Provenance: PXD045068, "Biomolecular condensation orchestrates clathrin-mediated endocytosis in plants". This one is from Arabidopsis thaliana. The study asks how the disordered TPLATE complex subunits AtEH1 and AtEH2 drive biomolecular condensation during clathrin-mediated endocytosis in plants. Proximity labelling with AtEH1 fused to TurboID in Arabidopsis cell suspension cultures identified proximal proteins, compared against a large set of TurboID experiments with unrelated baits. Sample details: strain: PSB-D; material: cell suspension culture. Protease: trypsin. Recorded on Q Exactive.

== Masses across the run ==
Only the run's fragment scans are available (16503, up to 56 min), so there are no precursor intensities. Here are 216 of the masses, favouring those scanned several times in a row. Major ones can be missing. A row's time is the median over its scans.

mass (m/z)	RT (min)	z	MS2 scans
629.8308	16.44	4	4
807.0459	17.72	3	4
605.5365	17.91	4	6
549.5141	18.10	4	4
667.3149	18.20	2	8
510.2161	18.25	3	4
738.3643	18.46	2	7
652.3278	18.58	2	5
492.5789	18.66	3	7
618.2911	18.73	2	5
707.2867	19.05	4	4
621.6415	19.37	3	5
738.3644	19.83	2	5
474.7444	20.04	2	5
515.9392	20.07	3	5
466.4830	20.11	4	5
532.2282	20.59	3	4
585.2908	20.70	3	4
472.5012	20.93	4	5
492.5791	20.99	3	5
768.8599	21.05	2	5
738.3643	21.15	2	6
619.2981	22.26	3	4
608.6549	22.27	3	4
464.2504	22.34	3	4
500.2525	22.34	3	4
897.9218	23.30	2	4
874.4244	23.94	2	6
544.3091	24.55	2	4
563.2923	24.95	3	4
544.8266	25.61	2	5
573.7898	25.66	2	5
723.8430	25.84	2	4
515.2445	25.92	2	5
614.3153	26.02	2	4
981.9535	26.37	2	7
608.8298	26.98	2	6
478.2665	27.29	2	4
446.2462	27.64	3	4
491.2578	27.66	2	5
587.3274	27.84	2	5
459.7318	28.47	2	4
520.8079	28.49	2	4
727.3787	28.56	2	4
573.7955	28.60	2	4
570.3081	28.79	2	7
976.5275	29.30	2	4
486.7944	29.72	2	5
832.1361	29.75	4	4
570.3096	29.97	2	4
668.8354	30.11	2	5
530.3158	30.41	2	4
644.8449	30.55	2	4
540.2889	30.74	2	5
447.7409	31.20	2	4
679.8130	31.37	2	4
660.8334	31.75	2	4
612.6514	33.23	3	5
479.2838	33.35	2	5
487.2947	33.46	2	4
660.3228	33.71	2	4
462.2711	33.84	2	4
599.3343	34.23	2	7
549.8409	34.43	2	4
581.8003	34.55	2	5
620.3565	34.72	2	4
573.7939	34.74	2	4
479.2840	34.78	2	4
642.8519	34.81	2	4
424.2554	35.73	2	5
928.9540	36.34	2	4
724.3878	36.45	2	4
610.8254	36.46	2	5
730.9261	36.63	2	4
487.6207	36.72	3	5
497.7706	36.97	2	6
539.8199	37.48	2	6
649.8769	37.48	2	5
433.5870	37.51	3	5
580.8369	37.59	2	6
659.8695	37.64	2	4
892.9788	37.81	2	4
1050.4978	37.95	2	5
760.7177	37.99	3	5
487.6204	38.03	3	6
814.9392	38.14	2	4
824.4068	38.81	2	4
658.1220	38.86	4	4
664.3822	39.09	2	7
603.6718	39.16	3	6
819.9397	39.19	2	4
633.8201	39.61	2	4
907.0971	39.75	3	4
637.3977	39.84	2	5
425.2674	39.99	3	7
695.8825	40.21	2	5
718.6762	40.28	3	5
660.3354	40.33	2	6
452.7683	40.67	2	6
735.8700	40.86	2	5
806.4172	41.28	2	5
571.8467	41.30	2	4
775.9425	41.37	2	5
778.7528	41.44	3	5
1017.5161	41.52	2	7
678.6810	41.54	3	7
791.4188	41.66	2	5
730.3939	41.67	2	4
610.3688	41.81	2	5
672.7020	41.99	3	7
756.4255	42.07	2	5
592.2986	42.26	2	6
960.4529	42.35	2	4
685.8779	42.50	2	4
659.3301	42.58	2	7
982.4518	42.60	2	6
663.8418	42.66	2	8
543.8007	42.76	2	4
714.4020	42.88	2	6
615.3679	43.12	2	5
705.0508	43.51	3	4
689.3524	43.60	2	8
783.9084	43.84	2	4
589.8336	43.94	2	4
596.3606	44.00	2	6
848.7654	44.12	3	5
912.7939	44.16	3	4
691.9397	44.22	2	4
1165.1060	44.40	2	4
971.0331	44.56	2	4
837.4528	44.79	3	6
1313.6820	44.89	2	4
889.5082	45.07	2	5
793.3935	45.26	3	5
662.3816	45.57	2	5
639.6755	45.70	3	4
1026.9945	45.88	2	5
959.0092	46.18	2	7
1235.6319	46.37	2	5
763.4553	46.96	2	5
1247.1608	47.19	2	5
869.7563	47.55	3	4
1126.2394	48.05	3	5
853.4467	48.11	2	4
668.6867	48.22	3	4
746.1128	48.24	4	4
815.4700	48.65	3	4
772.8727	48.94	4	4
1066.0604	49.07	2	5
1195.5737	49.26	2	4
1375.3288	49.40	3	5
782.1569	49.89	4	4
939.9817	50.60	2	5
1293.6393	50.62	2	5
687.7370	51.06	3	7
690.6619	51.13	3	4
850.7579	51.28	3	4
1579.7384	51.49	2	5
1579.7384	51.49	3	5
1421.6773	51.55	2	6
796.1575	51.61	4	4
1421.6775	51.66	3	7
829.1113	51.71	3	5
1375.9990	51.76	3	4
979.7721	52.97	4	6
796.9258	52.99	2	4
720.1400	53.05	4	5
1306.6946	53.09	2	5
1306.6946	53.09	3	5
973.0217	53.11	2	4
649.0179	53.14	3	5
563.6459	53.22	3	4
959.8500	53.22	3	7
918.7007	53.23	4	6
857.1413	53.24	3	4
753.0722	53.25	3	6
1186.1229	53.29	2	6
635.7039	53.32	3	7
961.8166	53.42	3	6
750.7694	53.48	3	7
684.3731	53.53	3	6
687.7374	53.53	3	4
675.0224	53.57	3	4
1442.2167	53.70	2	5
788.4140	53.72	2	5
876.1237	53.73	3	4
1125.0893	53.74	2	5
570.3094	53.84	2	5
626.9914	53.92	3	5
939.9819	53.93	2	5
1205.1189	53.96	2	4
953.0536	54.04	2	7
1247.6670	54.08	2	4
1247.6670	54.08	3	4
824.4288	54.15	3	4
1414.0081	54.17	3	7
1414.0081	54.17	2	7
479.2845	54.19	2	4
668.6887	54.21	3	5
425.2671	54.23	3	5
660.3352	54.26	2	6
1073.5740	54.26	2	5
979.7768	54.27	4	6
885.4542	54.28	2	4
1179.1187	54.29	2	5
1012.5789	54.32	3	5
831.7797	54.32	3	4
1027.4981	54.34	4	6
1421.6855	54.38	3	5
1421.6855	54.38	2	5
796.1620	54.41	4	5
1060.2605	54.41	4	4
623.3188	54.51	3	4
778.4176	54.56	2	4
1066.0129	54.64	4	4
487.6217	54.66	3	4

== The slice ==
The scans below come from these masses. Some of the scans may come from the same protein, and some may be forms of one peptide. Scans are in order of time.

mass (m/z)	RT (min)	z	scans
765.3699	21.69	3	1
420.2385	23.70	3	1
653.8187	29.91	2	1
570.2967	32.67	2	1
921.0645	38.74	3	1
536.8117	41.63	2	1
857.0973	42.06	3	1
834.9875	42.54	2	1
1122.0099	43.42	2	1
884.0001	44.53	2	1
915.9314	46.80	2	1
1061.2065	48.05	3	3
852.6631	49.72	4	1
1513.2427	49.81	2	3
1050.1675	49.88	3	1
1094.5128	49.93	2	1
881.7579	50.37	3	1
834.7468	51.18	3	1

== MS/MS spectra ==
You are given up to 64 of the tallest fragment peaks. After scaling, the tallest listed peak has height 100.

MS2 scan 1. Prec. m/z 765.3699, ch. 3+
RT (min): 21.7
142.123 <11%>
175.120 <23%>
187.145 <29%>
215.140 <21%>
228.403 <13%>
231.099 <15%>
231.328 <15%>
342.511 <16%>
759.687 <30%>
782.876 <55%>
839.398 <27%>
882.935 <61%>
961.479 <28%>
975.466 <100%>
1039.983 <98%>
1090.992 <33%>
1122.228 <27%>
Identified fragments: {"y1": 175.120, "y10": 961.479, "y19(2+)": 975.466, "y20(2+)": 1039.983, "b2": 215.140, "a2": 187.145, "internal TE": 231.099}
Shortlist:
1. ITEGESITEDKEANSSNAGGKR with an M+1 precursor	60%
Protein: Uncharacterized protein At2g22400 (At2g22400, Q9SJZ4), if the peptide is right

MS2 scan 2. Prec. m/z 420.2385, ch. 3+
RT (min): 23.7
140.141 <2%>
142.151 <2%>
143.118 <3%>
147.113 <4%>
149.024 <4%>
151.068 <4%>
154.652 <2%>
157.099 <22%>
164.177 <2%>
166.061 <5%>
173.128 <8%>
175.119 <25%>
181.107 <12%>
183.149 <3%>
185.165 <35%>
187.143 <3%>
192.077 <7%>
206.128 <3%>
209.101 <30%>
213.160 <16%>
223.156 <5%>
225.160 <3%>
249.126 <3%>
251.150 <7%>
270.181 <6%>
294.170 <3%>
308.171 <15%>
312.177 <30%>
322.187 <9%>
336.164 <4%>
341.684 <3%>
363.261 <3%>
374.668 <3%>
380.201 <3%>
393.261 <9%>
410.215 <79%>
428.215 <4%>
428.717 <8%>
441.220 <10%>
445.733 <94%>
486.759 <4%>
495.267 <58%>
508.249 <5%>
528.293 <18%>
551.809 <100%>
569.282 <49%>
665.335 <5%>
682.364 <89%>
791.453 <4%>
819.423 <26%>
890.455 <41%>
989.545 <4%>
Identified fragments: {"y1": 175.119, "y2": 312.177, "y3": 441.220, "y4": 569.282, "y5": 682.364, "y5(2+)": 341.684, "y6": 819.423, "y6(2+)": 410.215, "y7": 890.455, "y7(2+)": 445.733, "y8(2+)": 495.267, "y9(2+)": 551.809, "b2": 157.099, "b3": 270.181, "y5-NH3": 665.335, "y8-NH3(2+)": 486.759, "internal AH-CO": 181.107, "internal VL-CO": 185.165, "internal AH": 209.101, "internal VL": 213.160, "internal HL-CO": 223.156, "internal HL": 251.150, "internal VAH": 308.171, "internal AHL": 322.187, "internal HLQE": 508.249}
Shortlist:
1. GVLVAHLQEHR	99%
Protein: Serine/threonine-protein kinase VPS15 (VPS15, Q9M0E5)

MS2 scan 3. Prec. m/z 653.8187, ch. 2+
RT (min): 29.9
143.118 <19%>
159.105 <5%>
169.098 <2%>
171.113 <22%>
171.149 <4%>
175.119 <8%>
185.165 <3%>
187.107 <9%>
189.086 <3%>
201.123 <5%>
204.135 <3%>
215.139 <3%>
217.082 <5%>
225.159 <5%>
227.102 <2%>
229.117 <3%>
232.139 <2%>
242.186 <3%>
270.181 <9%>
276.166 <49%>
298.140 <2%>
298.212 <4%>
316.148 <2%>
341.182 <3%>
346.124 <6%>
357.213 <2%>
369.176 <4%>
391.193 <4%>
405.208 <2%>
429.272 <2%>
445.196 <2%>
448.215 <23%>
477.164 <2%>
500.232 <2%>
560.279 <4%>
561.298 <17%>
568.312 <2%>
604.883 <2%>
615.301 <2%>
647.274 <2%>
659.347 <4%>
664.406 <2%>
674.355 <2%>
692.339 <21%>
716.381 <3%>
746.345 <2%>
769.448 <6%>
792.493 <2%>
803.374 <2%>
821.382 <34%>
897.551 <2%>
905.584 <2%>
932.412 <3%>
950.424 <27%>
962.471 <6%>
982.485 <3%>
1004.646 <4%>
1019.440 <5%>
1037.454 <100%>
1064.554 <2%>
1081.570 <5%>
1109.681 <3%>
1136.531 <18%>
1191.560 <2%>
Identified fragments: {"y1": 175.119, "y2": 276.166, "y3": 391.193, "y4": 448.215, "y5": 561.298, "y6": 692.339, "y7": 821.382, "y8": 950.424, "y9": 1037.454, "y10": 1136.531, "b2": 171.113, "b3": 270.181, "b4": 357.213, "b6": 615.301, "b7": 746.345, "y7-H2O": 803.374, "y8-H2O": 932.412, "y9-H2O": 1019.440, "a2": 143.118, "a3": 242.186, "internal VS-H2O": 169.098, "internal VS": 187.107, "internal SE-CO": 189.086, "internal SE": 217.082, "internal VSE-H2O": 298.140, "internal VSE": 316.148, "internal SEE": 346.124, "internal VSEE": 445.196, "internal SEEM": 477.164}
Shortlist:
1. GLVSEEMIGDTR	99%
Protein: RBR-type E3 ubiquitin transferase (AXX17_At3g39310, A0A178VA08)

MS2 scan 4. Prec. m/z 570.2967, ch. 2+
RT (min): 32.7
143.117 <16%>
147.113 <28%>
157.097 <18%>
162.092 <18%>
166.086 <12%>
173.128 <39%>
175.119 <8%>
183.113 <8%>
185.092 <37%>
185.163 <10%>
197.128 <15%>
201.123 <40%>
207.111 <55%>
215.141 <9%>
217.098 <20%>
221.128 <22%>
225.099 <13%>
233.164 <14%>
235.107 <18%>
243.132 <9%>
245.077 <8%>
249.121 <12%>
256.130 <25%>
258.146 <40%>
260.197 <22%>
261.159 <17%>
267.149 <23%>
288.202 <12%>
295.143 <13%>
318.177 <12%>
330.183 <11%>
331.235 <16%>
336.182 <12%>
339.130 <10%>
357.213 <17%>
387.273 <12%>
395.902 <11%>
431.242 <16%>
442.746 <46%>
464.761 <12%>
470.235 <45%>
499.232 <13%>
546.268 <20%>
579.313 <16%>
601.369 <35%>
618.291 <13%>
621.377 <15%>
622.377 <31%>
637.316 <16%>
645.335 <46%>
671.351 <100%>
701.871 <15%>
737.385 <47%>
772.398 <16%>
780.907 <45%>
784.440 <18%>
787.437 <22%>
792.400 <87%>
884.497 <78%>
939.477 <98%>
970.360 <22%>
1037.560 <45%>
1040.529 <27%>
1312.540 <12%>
Identified fragments: {"y1": 147.113, "y3": 431.242, "y4": 546.268, "y5": 645.335, "y6": 792.400, "y7": 939.477, "y7(2+)": 470.235, "y8": 1040.529, "b2": 201.123, "b2-H2O": 183.113, "b3-H2O": 330.183, "a2": 173.128, "internal FVDH": 499.232}
Shortlist:
1. VTFFVDHFK	99%
Protein: RBR-type E3 ubiquitin transferase (AXX17_At3g39310, A0A178VA08)

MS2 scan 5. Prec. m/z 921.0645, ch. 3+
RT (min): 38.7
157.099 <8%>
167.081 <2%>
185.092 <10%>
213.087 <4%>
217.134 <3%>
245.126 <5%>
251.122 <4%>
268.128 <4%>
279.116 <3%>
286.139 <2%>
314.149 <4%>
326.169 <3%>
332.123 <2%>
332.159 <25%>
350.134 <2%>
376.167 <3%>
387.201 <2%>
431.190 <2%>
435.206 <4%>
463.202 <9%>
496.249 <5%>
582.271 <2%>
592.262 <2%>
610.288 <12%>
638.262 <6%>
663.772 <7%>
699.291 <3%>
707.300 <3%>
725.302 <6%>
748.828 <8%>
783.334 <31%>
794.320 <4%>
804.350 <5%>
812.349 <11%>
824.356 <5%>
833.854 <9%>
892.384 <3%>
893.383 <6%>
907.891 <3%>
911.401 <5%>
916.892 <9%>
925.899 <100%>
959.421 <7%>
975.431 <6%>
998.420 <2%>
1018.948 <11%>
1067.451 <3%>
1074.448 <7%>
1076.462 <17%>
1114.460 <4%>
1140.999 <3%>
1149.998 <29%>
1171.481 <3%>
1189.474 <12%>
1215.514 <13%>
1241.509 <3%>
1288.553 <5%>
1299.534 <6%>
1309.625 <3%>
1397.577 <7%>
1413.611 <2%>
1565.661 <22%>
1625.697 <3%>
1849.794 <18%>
Identified fragments: no assignments
Shortlist: none found

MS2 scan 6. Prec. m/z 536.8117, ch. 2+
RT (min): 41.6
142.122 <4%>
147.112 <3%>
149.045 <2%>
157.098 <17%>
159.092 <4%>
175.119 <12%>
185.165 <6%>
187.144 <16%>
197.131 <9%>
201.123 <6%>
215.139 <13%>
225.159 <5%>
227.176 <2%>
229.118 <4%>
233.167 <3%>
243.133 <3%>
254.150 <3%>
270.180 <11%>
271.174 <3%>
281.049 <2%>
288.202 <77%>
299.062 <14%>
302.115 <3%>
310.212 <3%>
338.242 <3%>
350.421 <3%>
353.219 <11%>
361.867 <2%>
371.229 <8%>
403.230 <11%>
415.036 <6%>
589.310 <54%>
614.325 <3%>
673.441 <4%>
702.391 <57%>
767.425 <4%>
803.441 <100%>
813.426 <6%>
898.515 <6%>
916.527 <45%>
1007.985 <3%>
Identified fragments: {"y1": 175.119, "y2": 288.202, "y3": 403.230, "y4": 589.310, "y5": 702.391, "y6": 803.441, "y7": 916.527, "b2": 157.098, "b3": 270.180, "b4": 371.229, "b8": 898.515, "y2-NH3": 271.174, "b4-H2O": 353.219, "internal LT-CO": 187.144, "internal LT-H2O": 197.131, "internal DL-CO": 201.123, "internal LT": 215.139, "internal DL": 229.118, "internal WD": 302.115, "W immonium": 159.092}
Shortlist:
1. GVLTLWDLR	99%
Protein: Serine/threonine-protein kinase VPS15 (VPS15, Q9M0E5)

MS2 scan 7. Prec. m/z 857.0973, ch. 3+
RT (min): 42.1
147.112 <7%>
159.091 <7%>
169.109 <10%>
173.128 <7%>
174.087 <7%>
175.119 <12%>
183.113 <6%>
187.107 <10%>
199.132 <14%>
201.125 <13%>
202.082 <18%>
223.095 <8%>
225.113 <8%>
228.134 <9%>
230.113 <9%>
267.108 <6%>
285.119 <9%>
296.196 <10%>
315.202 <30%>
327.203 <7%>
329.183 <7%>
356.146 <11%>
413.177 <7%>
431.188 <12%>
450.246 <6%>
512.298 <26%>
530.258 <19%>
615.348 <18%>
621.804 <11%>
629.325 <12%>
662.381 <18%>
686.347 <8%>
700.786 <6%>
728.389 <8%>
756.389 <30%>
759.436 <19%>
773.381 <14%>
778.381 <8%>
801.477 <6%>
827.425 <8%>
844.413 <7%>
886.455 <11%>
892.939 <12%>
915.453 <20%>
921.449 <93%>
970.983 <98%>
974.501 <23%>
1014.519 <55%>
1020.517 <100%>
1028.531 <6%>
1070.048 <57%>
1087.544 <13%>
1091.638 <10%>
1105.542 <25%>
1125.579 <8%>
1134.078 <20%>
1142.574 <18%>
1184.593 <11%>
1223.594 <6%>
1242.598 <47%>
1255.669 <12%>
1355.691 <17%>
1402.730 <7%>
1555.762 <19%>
Identified fragments: {"y1": 175.119, "y4": 512.298, "y7": 827.425, "y8": 974.501, "y9": 1105.542, "y10": 1242.598, "y10(2+)": 621.804, "y11": 1355.691, "y13(2+)": 756.389, "y16(2+)": 892.939, "y17(2+)": 921.449, "y18(2+)": 970.983, "y19(2+)": 1020.517, "y20(2+)": 1070.048, "y21(2+)": 1134.078, "y22(2+)": 1184.593, "b2": 202.082, "b4": 431.188, "b5": 530.258, "b6": 629.325, "b7": 728.389, "b18(2+)": 915.453, "y9-H2O": 1087.544, "y21-NH3(2+)": 1125.579, "b3-H2O": 285.119, "b4-H2O": 413.177, "a2": 174.087, "internal QV": 228.134, "internal TQ": 230.113, "internal QVV": 327.203, "internal TQV": 329.183}
Shortlist:
1. NSTQVVVGASDGVIHMFSIDHISR	99%
Protein: Serine/threonine-protein kinase VPS15 (VPS15, Q9M0E5)

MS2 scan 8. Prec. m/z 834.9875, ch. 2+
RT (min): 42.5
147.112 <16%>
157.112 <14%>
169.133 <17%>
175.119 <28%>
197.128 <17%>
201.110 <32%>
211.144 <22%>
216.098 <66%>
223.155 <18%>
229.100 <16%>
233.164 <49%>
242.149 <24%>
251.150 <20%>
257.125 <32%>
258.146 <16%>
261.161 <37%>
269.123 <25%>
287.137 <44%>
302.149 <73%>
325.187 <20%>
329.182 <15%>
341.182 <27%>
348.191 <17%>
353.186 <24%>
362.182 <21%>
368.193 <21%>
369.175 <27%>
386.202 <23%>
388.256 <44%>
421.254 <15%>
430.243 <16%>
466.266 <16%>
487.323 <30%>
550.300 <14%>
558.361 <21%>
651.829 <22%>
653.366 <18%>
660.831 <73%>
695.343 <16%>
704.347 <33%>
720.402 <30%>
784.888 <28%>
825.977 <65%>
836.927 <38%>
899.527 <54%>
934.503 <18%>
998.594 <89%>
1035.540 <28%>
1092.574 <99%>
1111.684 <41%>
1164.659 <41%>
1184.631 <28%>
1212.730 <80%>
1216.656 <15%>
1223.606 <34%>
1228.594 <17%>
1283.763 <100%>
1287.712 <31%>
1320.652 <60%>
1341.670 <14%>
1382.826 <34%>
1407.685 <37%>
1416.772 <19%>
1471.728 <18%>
Identified fragments: {"y1": 147.112, "y3": 388.256, "y4": 487.323, "y5": 558.361, "y8": 899.527, "y9": 998.594, "y10": 1111.684, "y11": 1212.730, "y12": 1283.763, "y13": 1382.826, "b2": 216.098, "b3": 287.137, "b4": 386.202, "y2-NH3": 258.146, "b3-H2O": 269.123, "b4-H2O": 368.193, "b4-NH3": 369.175, "b7-H2O": 653.366, "parent-H2O(2+)": 825.977, "internal LQ": 242.149, "internal SAVA": 329.182}
Shortlist:
1. QSAVATLVNQVAVLQK	99%
Protein: RBR-type E3 ubiquitin transferase (AXX17_At3g39310, A0A178VA08)

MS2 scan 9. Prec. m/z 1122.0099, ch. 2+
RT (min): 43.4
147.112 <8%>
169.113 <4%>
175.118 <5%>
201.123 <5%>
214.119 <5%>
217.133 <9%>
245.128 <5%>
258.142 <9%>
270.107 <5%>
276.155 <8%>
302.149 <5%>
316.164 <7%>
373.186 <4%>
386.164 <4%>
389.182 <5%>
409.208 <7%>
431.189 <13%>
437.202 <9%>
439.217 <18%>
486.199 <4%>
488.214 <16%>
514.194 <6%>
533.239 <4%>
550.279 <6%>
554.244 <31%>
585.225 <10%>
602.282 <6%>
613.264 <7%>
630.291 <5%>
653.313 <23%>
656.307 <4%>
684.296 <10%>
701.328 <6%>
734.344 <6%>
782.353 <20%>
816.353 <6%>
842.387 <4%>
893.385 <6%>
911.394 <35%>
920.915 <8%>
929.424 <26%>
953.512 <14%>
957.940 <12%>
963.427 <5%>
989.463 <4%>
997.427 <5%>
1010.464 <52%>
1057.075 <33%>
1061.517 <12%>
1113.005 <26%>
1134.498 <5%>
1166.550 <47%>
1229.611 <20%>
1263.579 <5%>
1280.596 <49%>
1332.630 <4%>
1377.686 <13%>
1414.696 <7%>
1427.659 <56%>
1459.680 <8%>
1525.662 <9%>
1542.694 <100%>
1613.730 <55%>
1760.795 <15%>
Identified fragments: {"y1": 147.112, "y2": 276.155, "y6": 734.344, "y9": 1061.517, "y11": 1229.611, "y13": 1459.680, "b4": 437.202, "b5": 550.279, "y2-H2O": 258.142, "y5-NH3": 630.291, "y14-CH4SO": 1542.694, "a4": 409.208, "parent-H2O(2+)": 1113.005}
Shortlist:
1. (pyro)-QPDLLSM(ox)DDPAPMVSELEEK	90%
Protein: Putative clathrin assembly protein At5g35200 (At5g35200, Q9LHS0)

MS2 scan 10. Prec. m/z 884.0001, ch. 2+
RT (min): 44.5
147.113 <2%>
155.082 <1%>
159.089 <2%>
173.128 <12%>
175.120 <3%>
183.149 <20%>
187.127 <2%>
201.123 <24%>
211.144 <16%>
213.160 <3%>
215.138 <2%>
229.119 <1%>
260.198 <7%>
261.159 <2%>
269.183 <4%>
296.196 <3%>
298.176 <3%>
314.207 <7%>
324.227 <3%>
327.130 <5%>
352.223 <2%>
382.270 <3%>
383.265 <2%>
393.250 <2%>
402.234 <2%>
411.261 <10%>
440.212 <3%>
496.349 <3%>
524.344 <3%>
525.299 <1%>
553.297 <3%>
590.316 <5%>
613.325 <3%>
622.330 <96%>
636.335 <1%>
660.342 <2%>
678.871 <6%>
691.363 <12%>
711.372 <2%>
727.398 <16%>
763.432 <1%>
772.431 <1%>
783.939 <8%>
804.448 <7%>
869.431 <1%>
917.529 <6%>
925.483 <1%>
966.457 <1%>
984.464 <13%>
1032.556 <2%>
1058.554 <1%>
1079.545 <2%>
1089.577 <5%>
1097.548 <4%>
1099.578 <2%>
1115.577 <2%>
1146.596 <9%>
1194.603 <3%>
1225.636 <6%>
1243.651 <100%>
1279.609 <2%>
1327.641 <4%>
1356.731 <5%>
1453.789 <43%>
Identified fragments: {"y1": 147.113, "y2": 260.198, "y6": 590.316, "y7": 691.363, "y8": 804.448, "y9": 917.529, "y10": 1032.556, "y11": 1089.577, "y12": 1146.596, "y13": 1243.651, "y13(2+)": 622.330, "y14": 1356.731, "y14(2+)": 678.871, "y15": 1453.789, "y15(2+)": 727.398, "y16(2+)": 783.939, "b2": 201.123, "b3": 314.207, "b4": 411.261, "b5": 524.344, "y13-H2O": 1225.636, "y13-H2O(2+)": 613.325, "b3-H2O": 296.196, "b4-H2O": 393.250, "a2": 173.128, "a4": 383.265, "a5": 496.349, "internal PG": 155.082, "internal LP-CO": 183.149, "internal LP": 211.144, "internal LT": 215.138, "internal DL": 229.119, "internal LLP": 324.227, "internal PGGD": 327.130, "internal PGGDL": 440.212, "internal PGGDLL": 553.297}
Shortlist:
1. SLLPLPGGDLLTGGTDLK	99%
Protein: Serine/threonine-protein kinase VPS15 (VPS15, Q9M0E5)

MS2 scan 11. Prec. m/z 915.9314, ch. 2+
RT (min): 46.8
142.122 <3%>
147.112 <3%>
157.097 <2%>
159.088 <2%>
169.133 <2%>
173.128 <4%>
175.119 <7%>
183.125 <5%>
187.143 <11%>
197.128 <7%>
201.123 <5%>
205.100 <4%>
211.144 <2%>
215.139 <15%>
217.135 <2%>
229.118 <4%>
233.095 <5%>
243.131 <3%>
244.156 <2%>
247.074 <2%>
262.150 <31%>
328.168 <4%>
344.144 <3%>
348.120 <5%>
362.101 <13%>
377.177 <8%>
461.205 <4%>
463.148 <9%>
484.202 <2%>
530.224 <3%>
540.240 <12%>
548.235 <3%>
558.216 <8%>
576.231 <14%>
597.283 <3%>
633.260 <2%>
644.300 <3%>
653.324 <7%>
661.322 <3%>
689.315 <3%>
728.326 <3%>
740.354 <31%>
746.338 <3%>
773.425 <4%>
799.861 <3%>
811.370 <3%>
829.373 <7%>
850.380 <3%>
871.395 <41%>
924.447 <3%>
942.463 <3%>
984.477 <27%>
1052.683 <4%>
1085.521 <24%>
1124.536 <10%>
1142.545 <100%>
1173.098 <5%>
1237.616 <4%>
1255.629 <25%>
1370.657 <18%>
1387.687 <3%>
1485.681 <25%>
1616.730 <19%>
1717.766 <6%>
Identified fragments: {"y1": 175.119, "y2": 262.150, "y3": 377.177, "y4": 540.240, "y5": 653.324, "y6": 740.354, "y7": 871.395, "y8": 984.477, "y9": 1085.521, "y10": 1142.545, "y11": 1255.629, "y12": 1370.657, "y13": 1485.681, "y14": 1616.730, "y15": 1717.766, "b2": 215.139, "b4": 461.205, "b5": 576.231, "b6": 689.315, "b7": 746.338, "y10-H2O": 1124.536, "y11-H2O": 1237.616, "y14-H2O(2+)": 799.861, "y15-H2O(2+)": 850.380, "b2-H2O": 197.128, "b3-H2O": 328.168, "b5-H2O": 558.216, "b7-H2O": 728.326, "b8-H2O": 829.373, "b9-H2O": 942.463, "a2": 187.143, "a5": 548.235, "a6": 661.322, "internal SL-CO": 173.128, "internal SL": 201.123, "internal TM-CO": 205.100, "internal DL": 229.118, "internal TM": 233.095, "internal MD": 247.074, "internal DDL": 344.144, "internal TMD": 348.120, "internal MDD": 362.101, "internal TMDD": 463.148}
Shortlist:
1. ITMDDLGTLMSLYDSR	99%
Protein: Serine/threonine-protein kinase VPS15 (VPS15, Q9M0E5)

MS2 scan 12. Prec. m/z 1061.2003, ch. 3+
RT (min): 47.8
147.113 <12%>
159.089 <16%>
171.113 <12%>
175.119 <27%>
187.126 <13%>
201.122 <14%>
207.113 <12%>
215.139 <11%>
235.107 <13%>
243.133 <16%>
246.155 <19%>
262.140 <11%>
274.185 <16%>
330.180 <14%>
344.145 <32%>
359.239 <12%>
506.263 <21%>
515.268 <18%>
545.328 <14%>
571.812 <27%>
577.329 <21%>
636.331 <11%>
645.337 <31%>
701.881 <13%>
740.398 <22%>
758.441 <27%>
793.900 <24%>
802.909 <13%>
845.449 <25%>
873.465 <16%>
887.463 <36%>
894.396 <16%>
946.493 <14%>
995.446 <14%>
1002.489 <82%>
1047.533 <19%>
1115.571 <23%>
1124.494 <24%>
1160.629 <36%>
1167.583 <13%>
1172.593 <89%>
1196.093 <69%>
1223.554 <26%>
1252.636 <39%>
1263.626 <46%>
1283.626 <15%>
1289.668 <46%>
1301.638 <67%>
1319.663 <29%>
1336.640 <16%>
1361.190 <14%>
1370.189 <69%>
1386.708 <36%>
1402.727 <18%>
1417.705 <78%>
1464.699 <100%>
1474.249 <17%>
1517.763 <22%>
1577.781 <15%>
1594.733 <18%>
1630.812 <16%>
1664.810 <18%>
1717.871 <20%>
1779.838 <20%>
Identified fragments: {"y1": 175.119, "y5": 577.329, "y6": 740.398, "y7": 887.463, "y8": 1002.489, "y9": 1115.571, "y10": 1172.593, "y11": 1301.638, "y12": 1464.699, "y13": 1577.781, "y14": 1664.810, "y15": 1779.838, "b8": 845.449, "b9": 946.493, "b10": 1047.533, "b11": 1160.629, "b12": 1289.668, "b12(2+)": 645.337, "b13(2+)": 701.881, "b14": 1517.763, "b15(2+)": 802.909, "y11-H2O": 1283.626, "b10-H2O(2+)": 515.268, "b11-H2O(2+)": 571.812, "b12-H2O(2+)": 636.331, "b15-H2O(2+)": 793.900, "internal LS": 201.122, "internal TL": 215.139, "internal IE": 243.133}
Shortlist:
1. RTLSSTAQTTIEIDSLYEGIDFYSTITR	99%
Protein: Heat shock 70 kDa protein 1 (HSP70-1, P22953)
Apparently also in the isolation window: AVEILEQLVETGSETMDVR (2+), giving b2 171.113, y2 274.185, y8 894.396, y9 995.446, y10 1124.494, y11 1223.554, y12 1336.640

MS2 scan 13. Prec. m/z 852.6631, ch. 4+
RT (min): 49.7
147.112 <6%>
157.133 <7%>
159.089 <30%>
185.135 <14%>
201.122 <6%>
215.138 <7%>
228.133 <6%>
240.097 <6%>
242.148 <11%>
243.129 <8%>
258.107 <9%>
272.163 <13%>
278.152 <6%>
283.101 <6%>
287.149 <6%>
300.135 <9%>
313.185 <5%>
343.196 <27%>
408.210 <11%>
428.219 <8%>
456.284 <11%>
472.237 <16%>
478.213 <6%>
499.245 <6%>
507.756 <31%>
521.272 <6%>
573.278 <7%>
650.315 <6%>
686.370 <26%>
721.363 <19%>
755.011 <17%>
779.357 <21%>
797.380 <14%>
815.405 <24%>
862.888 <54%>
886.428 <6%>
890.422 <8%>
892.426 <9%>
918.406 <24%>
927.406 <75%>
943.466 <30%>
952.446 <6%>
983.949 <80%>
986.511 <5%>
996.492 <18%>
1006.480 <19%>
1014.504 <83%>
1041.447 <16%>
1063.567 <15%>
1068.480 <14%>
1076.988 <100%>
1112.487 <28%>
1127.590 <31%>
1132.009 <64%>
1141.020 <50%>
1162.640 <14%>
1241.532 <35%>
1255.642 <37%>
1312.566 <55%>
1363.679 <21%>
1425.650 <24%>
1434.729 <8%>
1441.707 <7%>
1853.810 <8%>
Identified fragments: {"y1": 147.112, "y2": 278.152, "y4": 521.272, "y5": 650.315, "y6": 797.380, "y8": 1041.447, "y9": 1112.487, "y10": 1241.532, "y11": 1312.566, "y12": 1425.650, "y15(2+)": 862.888, "y16": 1853.810, "y16(2+)": 927.406, "y17(2+)": 983.949, "y18(2+)": 1076.988, "y19(2+)": 1141.020, "b5": 573.278, "b5(2+)": 287.149, "b6": 686.370, "b7": 815.405, "b7(2+)": 408.210, "b8": 943.466, "b8(2+)": 472.237, "b9": 1014.504, "b9(2+)": 507.756, "b10": 1127.590, "b11": 1255.642, "b12(2+)": 721.363, "y16-H2O(2+)": 918.406, "y18-NH3(2+)": 1068.480, "y19-H2O(2+)": 1132.009, "b9-H2O": 996.492, "b9-NH3(2+)": 499.245, "a9": 986.511, "internal SI": 201.122, "internal EQ-H2O": 240.097, "internal IQ": 242.148, "internal EQ": 258.107, "internal QAI": 313.185, "W immonium": 159.089}
Shortlist:
1. KIEDSIEQAIQWLEGNQLAEADEFEDKMK	99%
Protein: Heat shock 70 kDa protein 1 (HSP70-1, P22953)

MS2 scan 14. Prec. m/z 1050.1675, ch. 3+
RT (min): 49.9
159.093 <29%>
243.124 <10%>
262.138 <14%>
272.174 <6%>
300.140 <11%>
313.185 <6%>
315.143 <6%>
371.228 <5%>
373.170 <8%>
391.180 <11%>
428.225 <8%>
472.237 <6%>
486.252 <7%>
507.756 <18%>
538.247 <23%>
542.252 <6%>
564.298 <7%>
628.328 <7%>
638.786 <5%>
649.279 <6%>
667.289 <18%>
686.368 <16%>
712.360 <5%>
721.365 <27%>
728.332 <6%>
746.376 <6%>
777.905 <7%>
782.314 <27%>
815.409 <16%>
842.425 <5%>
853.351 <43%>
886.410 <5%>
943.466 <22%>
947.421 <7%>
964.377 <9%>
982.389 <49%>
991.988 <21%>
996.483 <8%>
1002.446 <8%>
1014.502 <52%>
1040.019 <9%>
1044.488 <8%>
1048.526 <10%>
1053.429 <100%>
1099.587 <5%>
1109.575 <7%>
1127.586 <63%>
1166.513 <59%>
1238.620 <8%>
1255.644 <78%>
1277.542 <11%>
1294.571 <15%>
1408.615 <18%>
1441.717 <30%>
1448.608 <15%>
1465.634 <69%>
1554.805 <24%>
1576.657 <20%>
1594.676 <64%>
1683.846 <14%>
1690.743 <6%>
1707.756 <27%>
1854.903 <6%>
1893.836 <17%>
Compared with scan 13, this peptide measures about 259.14 Da lighter. Shared peaks include scan 13's b7, b8, b8(2+), b9, b9(2+), b10, b11 and b12(2+). Shifted by that mass: that scan's y5 to 391.180 (y3 here), y6 to 538.247 (y4 here), y8 to 782.314 (y6 here), y9 to 853.351 (y7 here), y10 to 982.389 (y8 here).
Identified fragments: {"y2": 262.138, "y3": 391.180, "y4": 538.247, "y5": 667.289, "y6": 782.314, "y7": 853.351, "y8": 982.389, "y9": 1053.429, "y10": 1166.513, "y11": 1294.571, "y12": 1408.615, "y13": 1465.634, "y14": 1594.676, "y15": 1707.756, "y16": 1893.836, "y16(2+)": 947.421, "b3": 371.228, "b4": 486.252, "b6": 686.368, "b7": 815.409, "b8": 943.466, "b8(2+)": 472.237, "b9": 1014.502, "b9(2+)": 507.756, "b10": 1127.586, "b10(2+)": 564.298, "b11": 1255.644, "b11(2+)": 628.328, "b12": 1441.717, "b12(2+)": 721.365, "b13": 1554.805, "b13(2+)": 777.905, "b14": 1683.846, "b14(2+)": 842.425, "b16": 1854.903, "b17(2+)": 991.988, "b18(2+)": 1048.526, "y3-H2O": 373.170, "y5-H2O": 649.279, "y8-H2O": 964.377, "y11-NH3": 1277.542, "y11-H2O(2+)": 638.786, "y13-NH3": 1448.608, "y14-H2O": 1576.657, "y15-NH3": 1690.743, "y17-H2O(2+)": 1002.446, "b10-H2O": 1109.575, "b11-NH3": 1238.620, "b12-H2O(2+)": 712.360, "b18-NH3(2+)": 1040.019, "a10": 1099.587, "parent-NH3(3+)": 1044.488, "internal QAI": 313.185, "internal QW": 315.143, "internal IQW": 428.225, "W immonium": 159.093}
Shortlist:
1. KIEDSIEQAIQWLEGNQLAEADEFEDK	99%
Protein: Heat shock 70 kDa protein 1 (HSP70-1, P22953)

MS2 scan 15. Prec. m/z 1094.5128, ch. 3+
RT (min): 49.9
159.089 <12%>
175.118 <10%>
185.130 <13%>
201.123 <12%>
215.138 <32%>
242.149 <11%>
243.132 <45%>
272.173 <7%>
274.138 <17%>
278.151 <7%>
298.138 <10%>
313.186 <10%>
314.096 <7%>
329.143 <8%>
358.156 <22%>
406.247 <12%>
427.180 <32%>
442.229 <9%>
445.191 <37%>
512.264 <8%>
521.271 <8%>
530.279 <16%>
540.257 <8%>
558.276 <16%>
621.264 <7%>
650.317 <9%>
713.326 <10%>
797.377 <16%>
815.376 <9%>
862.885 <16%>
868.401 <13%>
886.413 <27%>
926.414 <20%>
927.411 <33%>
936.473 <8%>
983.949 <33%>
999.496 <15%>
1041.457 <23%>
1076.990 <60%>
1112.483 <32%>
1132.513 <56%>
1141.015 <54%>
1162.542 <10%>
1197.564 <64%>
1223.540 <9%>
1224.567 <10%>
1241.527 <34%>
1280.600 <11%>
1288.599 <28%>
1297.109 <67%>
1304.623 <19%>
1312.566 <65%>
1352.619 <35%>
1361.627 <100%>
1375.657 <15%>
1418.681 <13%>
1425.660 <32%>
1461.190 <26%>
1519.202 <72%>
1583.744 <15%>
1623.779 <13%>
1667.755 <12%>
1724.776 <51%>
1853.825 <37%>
Identified fragments: {"y2": 278.151, "y3": 406.247, "y4": 521.271, "y5": 650.317, "y6": 797.377, "y7": 926.414, "y8": 1041.457, "y9": 1112.483, "y10": 1241.527, "y10(2+)": 621.264, "y11": 1312.566, "y12": 1425.660, "y12(2+)": 713.326, "y14": 1667.755, "y15": 1724.776, "y15(2+)": 862.885, "y16": 1853.825, "y16(2+)": 927.411, "y17(2+)": 983.949, "y18(2+)": 1076.990, "y19(2+)": 1141.015, "y20(2+)": 1197.564, "y22(2+)": 1297.109, "y23(2+)": 1361.627, "y26(2+)": 1519.202, "y27(2+)": 1583.744, "b2": 243.132, "b3": 358.156, "b4": 445.191, "b5": 558.276, "b7": 815.376, "b8": 886.413, "b9": 999.496, "y10-H2O": 1223.540, "y19-NH3(2+)": 1132.513, "y21-NH3(2+)": 1224.567, "y22-NH3(2+)": 1288.599, "y23-H2O(2+)": 1352.619, "b4-H2O": 427.180, "b5-H2O": 540.257, "b8-H2O": 868.401, "a2": 215.138, "a5": 530.279, "internal AI": 185.130, "internal SI": 201.123, "internal IQ": 242.149, "internal QAI": 313.186, "internal EQA": 329.143, "internal IEQA": 442.229, "W immonium": 159.089}
Shortlist:
1. IEDSIEQAIQWLEGNQLAEADEFEDKMK with an M+2 precursor	99%
Protein: Heat shock 70 kDa protein 1 (HSP70-1, P22953)

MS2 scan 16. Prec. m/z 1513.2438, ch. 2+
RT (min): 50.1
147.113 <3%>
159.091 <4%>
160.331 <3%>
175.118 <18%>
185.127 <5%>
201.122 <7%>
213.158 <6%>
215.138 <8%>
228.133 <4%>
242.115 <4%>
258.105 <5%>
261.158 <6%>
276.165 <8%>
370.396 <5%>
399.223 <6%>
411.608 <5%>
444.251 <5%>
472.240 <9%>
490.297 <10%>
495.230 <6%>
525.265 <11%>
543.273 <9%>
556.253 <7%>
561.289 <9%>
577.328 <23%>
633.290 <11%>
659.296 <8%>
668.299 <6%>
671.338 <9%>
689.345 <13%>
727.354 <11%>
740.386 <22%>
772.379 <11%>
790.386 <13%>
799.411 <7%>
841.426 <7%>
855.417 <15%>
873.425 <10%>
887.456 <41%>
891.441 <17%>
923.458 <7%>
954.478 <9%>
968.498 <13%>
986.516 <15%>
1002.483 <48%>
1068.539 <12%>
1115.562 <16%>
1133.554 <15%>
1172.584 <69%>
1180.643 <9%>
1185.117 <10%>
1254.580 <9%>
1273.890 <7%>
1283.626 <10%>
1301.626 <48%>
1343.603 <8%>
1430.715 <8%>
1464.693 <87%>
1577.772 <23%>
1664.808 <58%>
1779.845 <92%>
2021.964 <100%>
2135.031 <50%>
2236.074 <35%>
Compared with scan 12, this peptide measures about 156.11 Da lighter. The peaks in common include that scan's y8, y9, y10, y11, y12, y13, y14 and y15. Shifted by that mass: that scan's b8 to 689.345 (b7 here), b9 to 790.386 (b8 here), b10 to 891.441 (b9 here), b12 to 1133.554 (b11 here).
Identified fragments: {"y1": 175.118, "y2": 276.165, "y4": 490.297, "y5": 577.328, "y6": 740.386, "y7": 887.456, "y8": 1002.483, "y9": 1115.562, "y10": 1172.584, "y11": 1301.626, "y12": 1464.693, "y13": 1577.772, "y14": 1664.808, "y15": 1779.845, "y17": 2021.964, "y18": 2135.031, "y19": 2236.074, "b2": 215.138, "b6": 561.289, "b7": 689.345, "b8": 790.386, "b9": 891.441, "b11": 1133.554, "y11-H2O": 1283.626, "b5-H2O": 472.240, "b6-H2O": 543.273, "b7-H2O": 671.338, "b8-H2O": 772.379, "b9-H2O": 873.425, "b10-H2O": 986.516, "b14-H2O": 1430.715, "internal LS": 201.122}
Shortlist:
1. TLSSTAQTTIEIDSLYEGIDFYSTITR	99%
Protein: Heat shock 70 kDa protein 1 (HSP70-1, P22953)

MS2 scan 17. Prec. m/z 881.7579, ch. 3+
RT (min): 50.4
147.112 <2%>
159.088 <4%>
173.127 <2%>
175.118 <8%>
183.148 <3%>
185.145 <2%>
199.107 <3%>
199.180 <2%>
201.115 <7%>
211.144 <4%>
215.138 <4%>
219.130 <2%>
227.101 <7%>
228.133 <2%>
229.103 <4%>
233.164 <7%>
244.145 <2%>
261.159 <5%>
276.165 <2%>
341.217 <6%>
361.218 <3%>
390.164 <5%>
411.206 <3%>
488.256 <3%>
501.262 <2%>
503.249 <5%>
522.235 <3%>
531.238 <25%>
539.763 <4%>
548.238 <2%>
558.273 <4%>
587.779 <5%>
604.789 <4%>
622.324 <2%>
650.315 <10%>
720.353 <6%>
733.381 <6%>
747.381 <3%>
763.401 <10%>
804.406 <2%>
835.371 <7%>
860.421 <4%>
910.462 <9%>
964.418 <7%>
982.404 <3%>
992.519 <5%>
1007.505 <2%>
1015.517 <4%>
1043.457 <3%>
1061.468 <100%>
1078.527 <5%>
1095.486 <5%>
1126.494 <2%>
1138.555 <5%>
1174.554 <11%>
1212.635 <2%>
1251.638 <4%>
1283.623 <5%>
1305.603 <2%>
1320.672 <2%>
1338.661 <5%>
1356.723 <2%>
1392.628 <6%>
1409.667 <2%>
Identified fragments: {"y1": 175.118, "y3": 361.218, "y6": 720.353, "y7": 835.371, "y8": 964.418, "y9": 1061.468, "y9(2+)": 531.238, "y10": 1174.554, "y10(2+)": 587.779, "y11": 1305.603, "y12": 1392.628, "b2": 261.159, "b5": 650.315, "b6": 763.401, "b7": 910.462, "b8": 1007.505, "b9": 1138.555, "b10": 1251.638, "b11": 1338.661, "y9-H2O": 1043.457, "y9-H2O(2+)": 522.235, "b11-H2O": 1320.672, "a2": 233.164, "a5": 622.324, "internal LP-CO": 183.148, "internal PE-CO": 199.107, "internal LP": 211.144, "internal PE": 227.101, "internal PEY": 390.164, "internal PEYI": 503.249}
Shortlist:
1. IFPEYIFPMLSMLPEDTEESVR	99%
Protein: Serine/threonine-protein kinase VPS15 (VPS15, Q9M0E5)

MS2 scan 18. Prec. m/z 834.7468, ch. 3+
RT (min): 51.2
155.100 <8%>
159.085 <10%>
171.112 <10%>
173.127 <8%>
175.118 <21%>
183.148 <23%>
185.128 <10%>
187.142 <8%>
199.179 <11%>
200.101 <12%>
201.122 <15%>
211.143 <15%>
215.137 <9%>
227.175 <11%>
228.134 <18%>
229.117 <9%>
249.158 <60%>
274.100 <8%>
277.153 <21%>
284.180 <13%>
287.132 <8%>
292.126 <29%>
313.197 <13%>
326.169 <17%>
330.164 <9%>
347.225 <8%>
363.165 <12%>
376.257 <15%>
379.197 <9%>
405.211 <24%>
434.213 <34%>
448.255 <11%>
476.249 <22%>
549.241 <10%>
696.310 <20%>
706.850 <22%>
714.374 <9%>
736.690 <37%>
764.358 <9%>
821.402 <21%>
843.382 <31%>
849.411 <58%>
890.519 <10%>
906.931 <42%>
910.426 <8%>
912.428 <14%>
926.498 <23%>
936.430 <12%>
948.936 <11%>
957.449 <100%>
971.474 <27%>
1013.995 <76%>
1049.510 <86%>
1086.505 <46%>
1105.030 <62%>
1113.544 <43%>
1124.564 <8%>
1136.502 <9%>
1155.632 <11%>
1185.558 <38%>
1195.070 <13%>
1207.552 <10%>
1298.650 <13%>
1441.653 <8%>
Identified fragments: {"y1": 175.118, "y3": 434.213, "y4": 549.241, "y5": 696.310, "y6": 843.382, "y7": 971.474, "y8": 1086.505, "y9": 1185.558, "y10": 1298.650, "y11(2+)": 706.850, "y12(2+)": 764.358, "y14(2+)": 849.411, "y15(2+)": 906.931, "y16(2+)": 957.449, "y17(2+)": 1013.995, "y18(2+)": 1049.510, "y19(2+)": 1113.544, "y20(2+)": 1195.070, "b2": 277.153, "b3": 405.211, "b4": 476.249, "y16-NH3(2+)": 948.936, "y19-NH3(2+)": 1105.030, "a2": 249.158, "a4": 448.255, "internal GI": 171.112, "internal AL": 185.128, "internal LT-CO": 187.142, "internal QA": 200.101, "internal ID-CO": 201.122, "internal LT": 215.137, "internal NL": 228.134, "internal ID": 229.117, "internal TDG": 274.100, "internal YQ": 292.126, "internal LTD": 330.164, "internal YQA": 363.165}
Shortlist:
1. IYQALTDGIDNLVDKFFDMQR	99%
Protein: Putative clathrin assembly protein At5g35200 (At5g35200, Q9LHS0)

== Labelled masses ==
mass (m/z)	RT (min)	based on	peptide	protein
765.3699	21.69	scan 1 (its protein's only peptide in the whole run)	ITEGESITEDKEANSSNAGGKR with an M+1 precursor (uncertain)	Uncharacterized protein At2g22400 (Q9SJZ4), if the peptide is right (rests on one peptide)
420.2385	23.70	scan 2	GVLVAHLQEHR	VPS15
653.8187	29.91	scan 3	GLVSEEMIGDTR	RBR-type E3 ubiquitin transferase (A0A178VA08)
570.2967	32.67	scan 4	VTFFVDHFK	RBR-type E3 ubiquitin transferase (A0A178VA08)
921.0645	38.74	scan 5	unknown	-
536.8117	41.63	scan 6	GVLTLWDLR	VPS15
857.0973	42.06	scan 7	NSTQVVVGASDGVIHMFSIDHISR	VPS15
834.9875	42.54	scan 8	QSAVATLVNQVAVLQK	RBR-type E3 ubiquitin transferase (A0A178VA08)
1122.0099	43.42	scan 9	(pyro)-QPDLLSM(ox)DDPAPMVSELEEK	At5g35200
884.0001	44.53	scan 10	SLLPLPGGDLLTGGTDLK	VPS15
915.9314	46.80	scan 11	ITMDDLGTLMSLYDSR	VPS15
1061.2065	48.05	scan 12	RTLSSTAQTTIEIDSLYEGIDFYSTITR	HSP70-1
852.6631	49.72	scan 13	KIEDSIEQAIQWLEGNQLAEADEFEDKMK	HSP70-1
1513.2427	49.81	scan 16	TLSSTAQTTIEIDSLYEGIDFYSTITR	HSP70-1
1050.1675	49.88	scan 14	KIEDSIEQAIQWLEGNQLAEADEFEDK	HSP70-1
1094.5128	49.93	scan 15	IEDSIEQAIQWLEGNQLAEADEFEDKMK with an M+2 precursor	HSP70-1
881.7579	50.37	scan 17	IFPEYIFPMLSMLPEDTEESVR	VPS15
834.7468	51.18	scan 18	IYQALTDGIDNLVDKFFDMQR	At5g35200

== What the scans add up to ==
- Scans 2, 6, 7, 10, 11 and 17: 6 peptides of Serine/threonine-protein kinase VPS15 (VPS15, Q9M0E5). These scans cover residues 407-422, 525-546, 1071-1081, 1140-1163, 1255-1263 and 1378-1395 of its 1494 residues.
- Scans 3, 4 and 8: 3 peptides of RBR-type E3 ubiquitin transferase (AXX17_At3g39310, A0A178VA08). These scans cover residues 514-525, 581-589 and 602-617 of its 865 residues.
- Scans 9 and 18: 2 peptides of Putative clathrin assembly protein At5g35200 (At5g35200, Q9LHS0). These scans cover residues 224-244 and 357-376 of its 544 residues.
- Scans 12, 13, 14, 15 and 16: 5 peptides of Heat shock 70 kDa protein 1 (HSP70-1, P22953). These scans cover residues 278-305 and 575-603 of its 651 residues.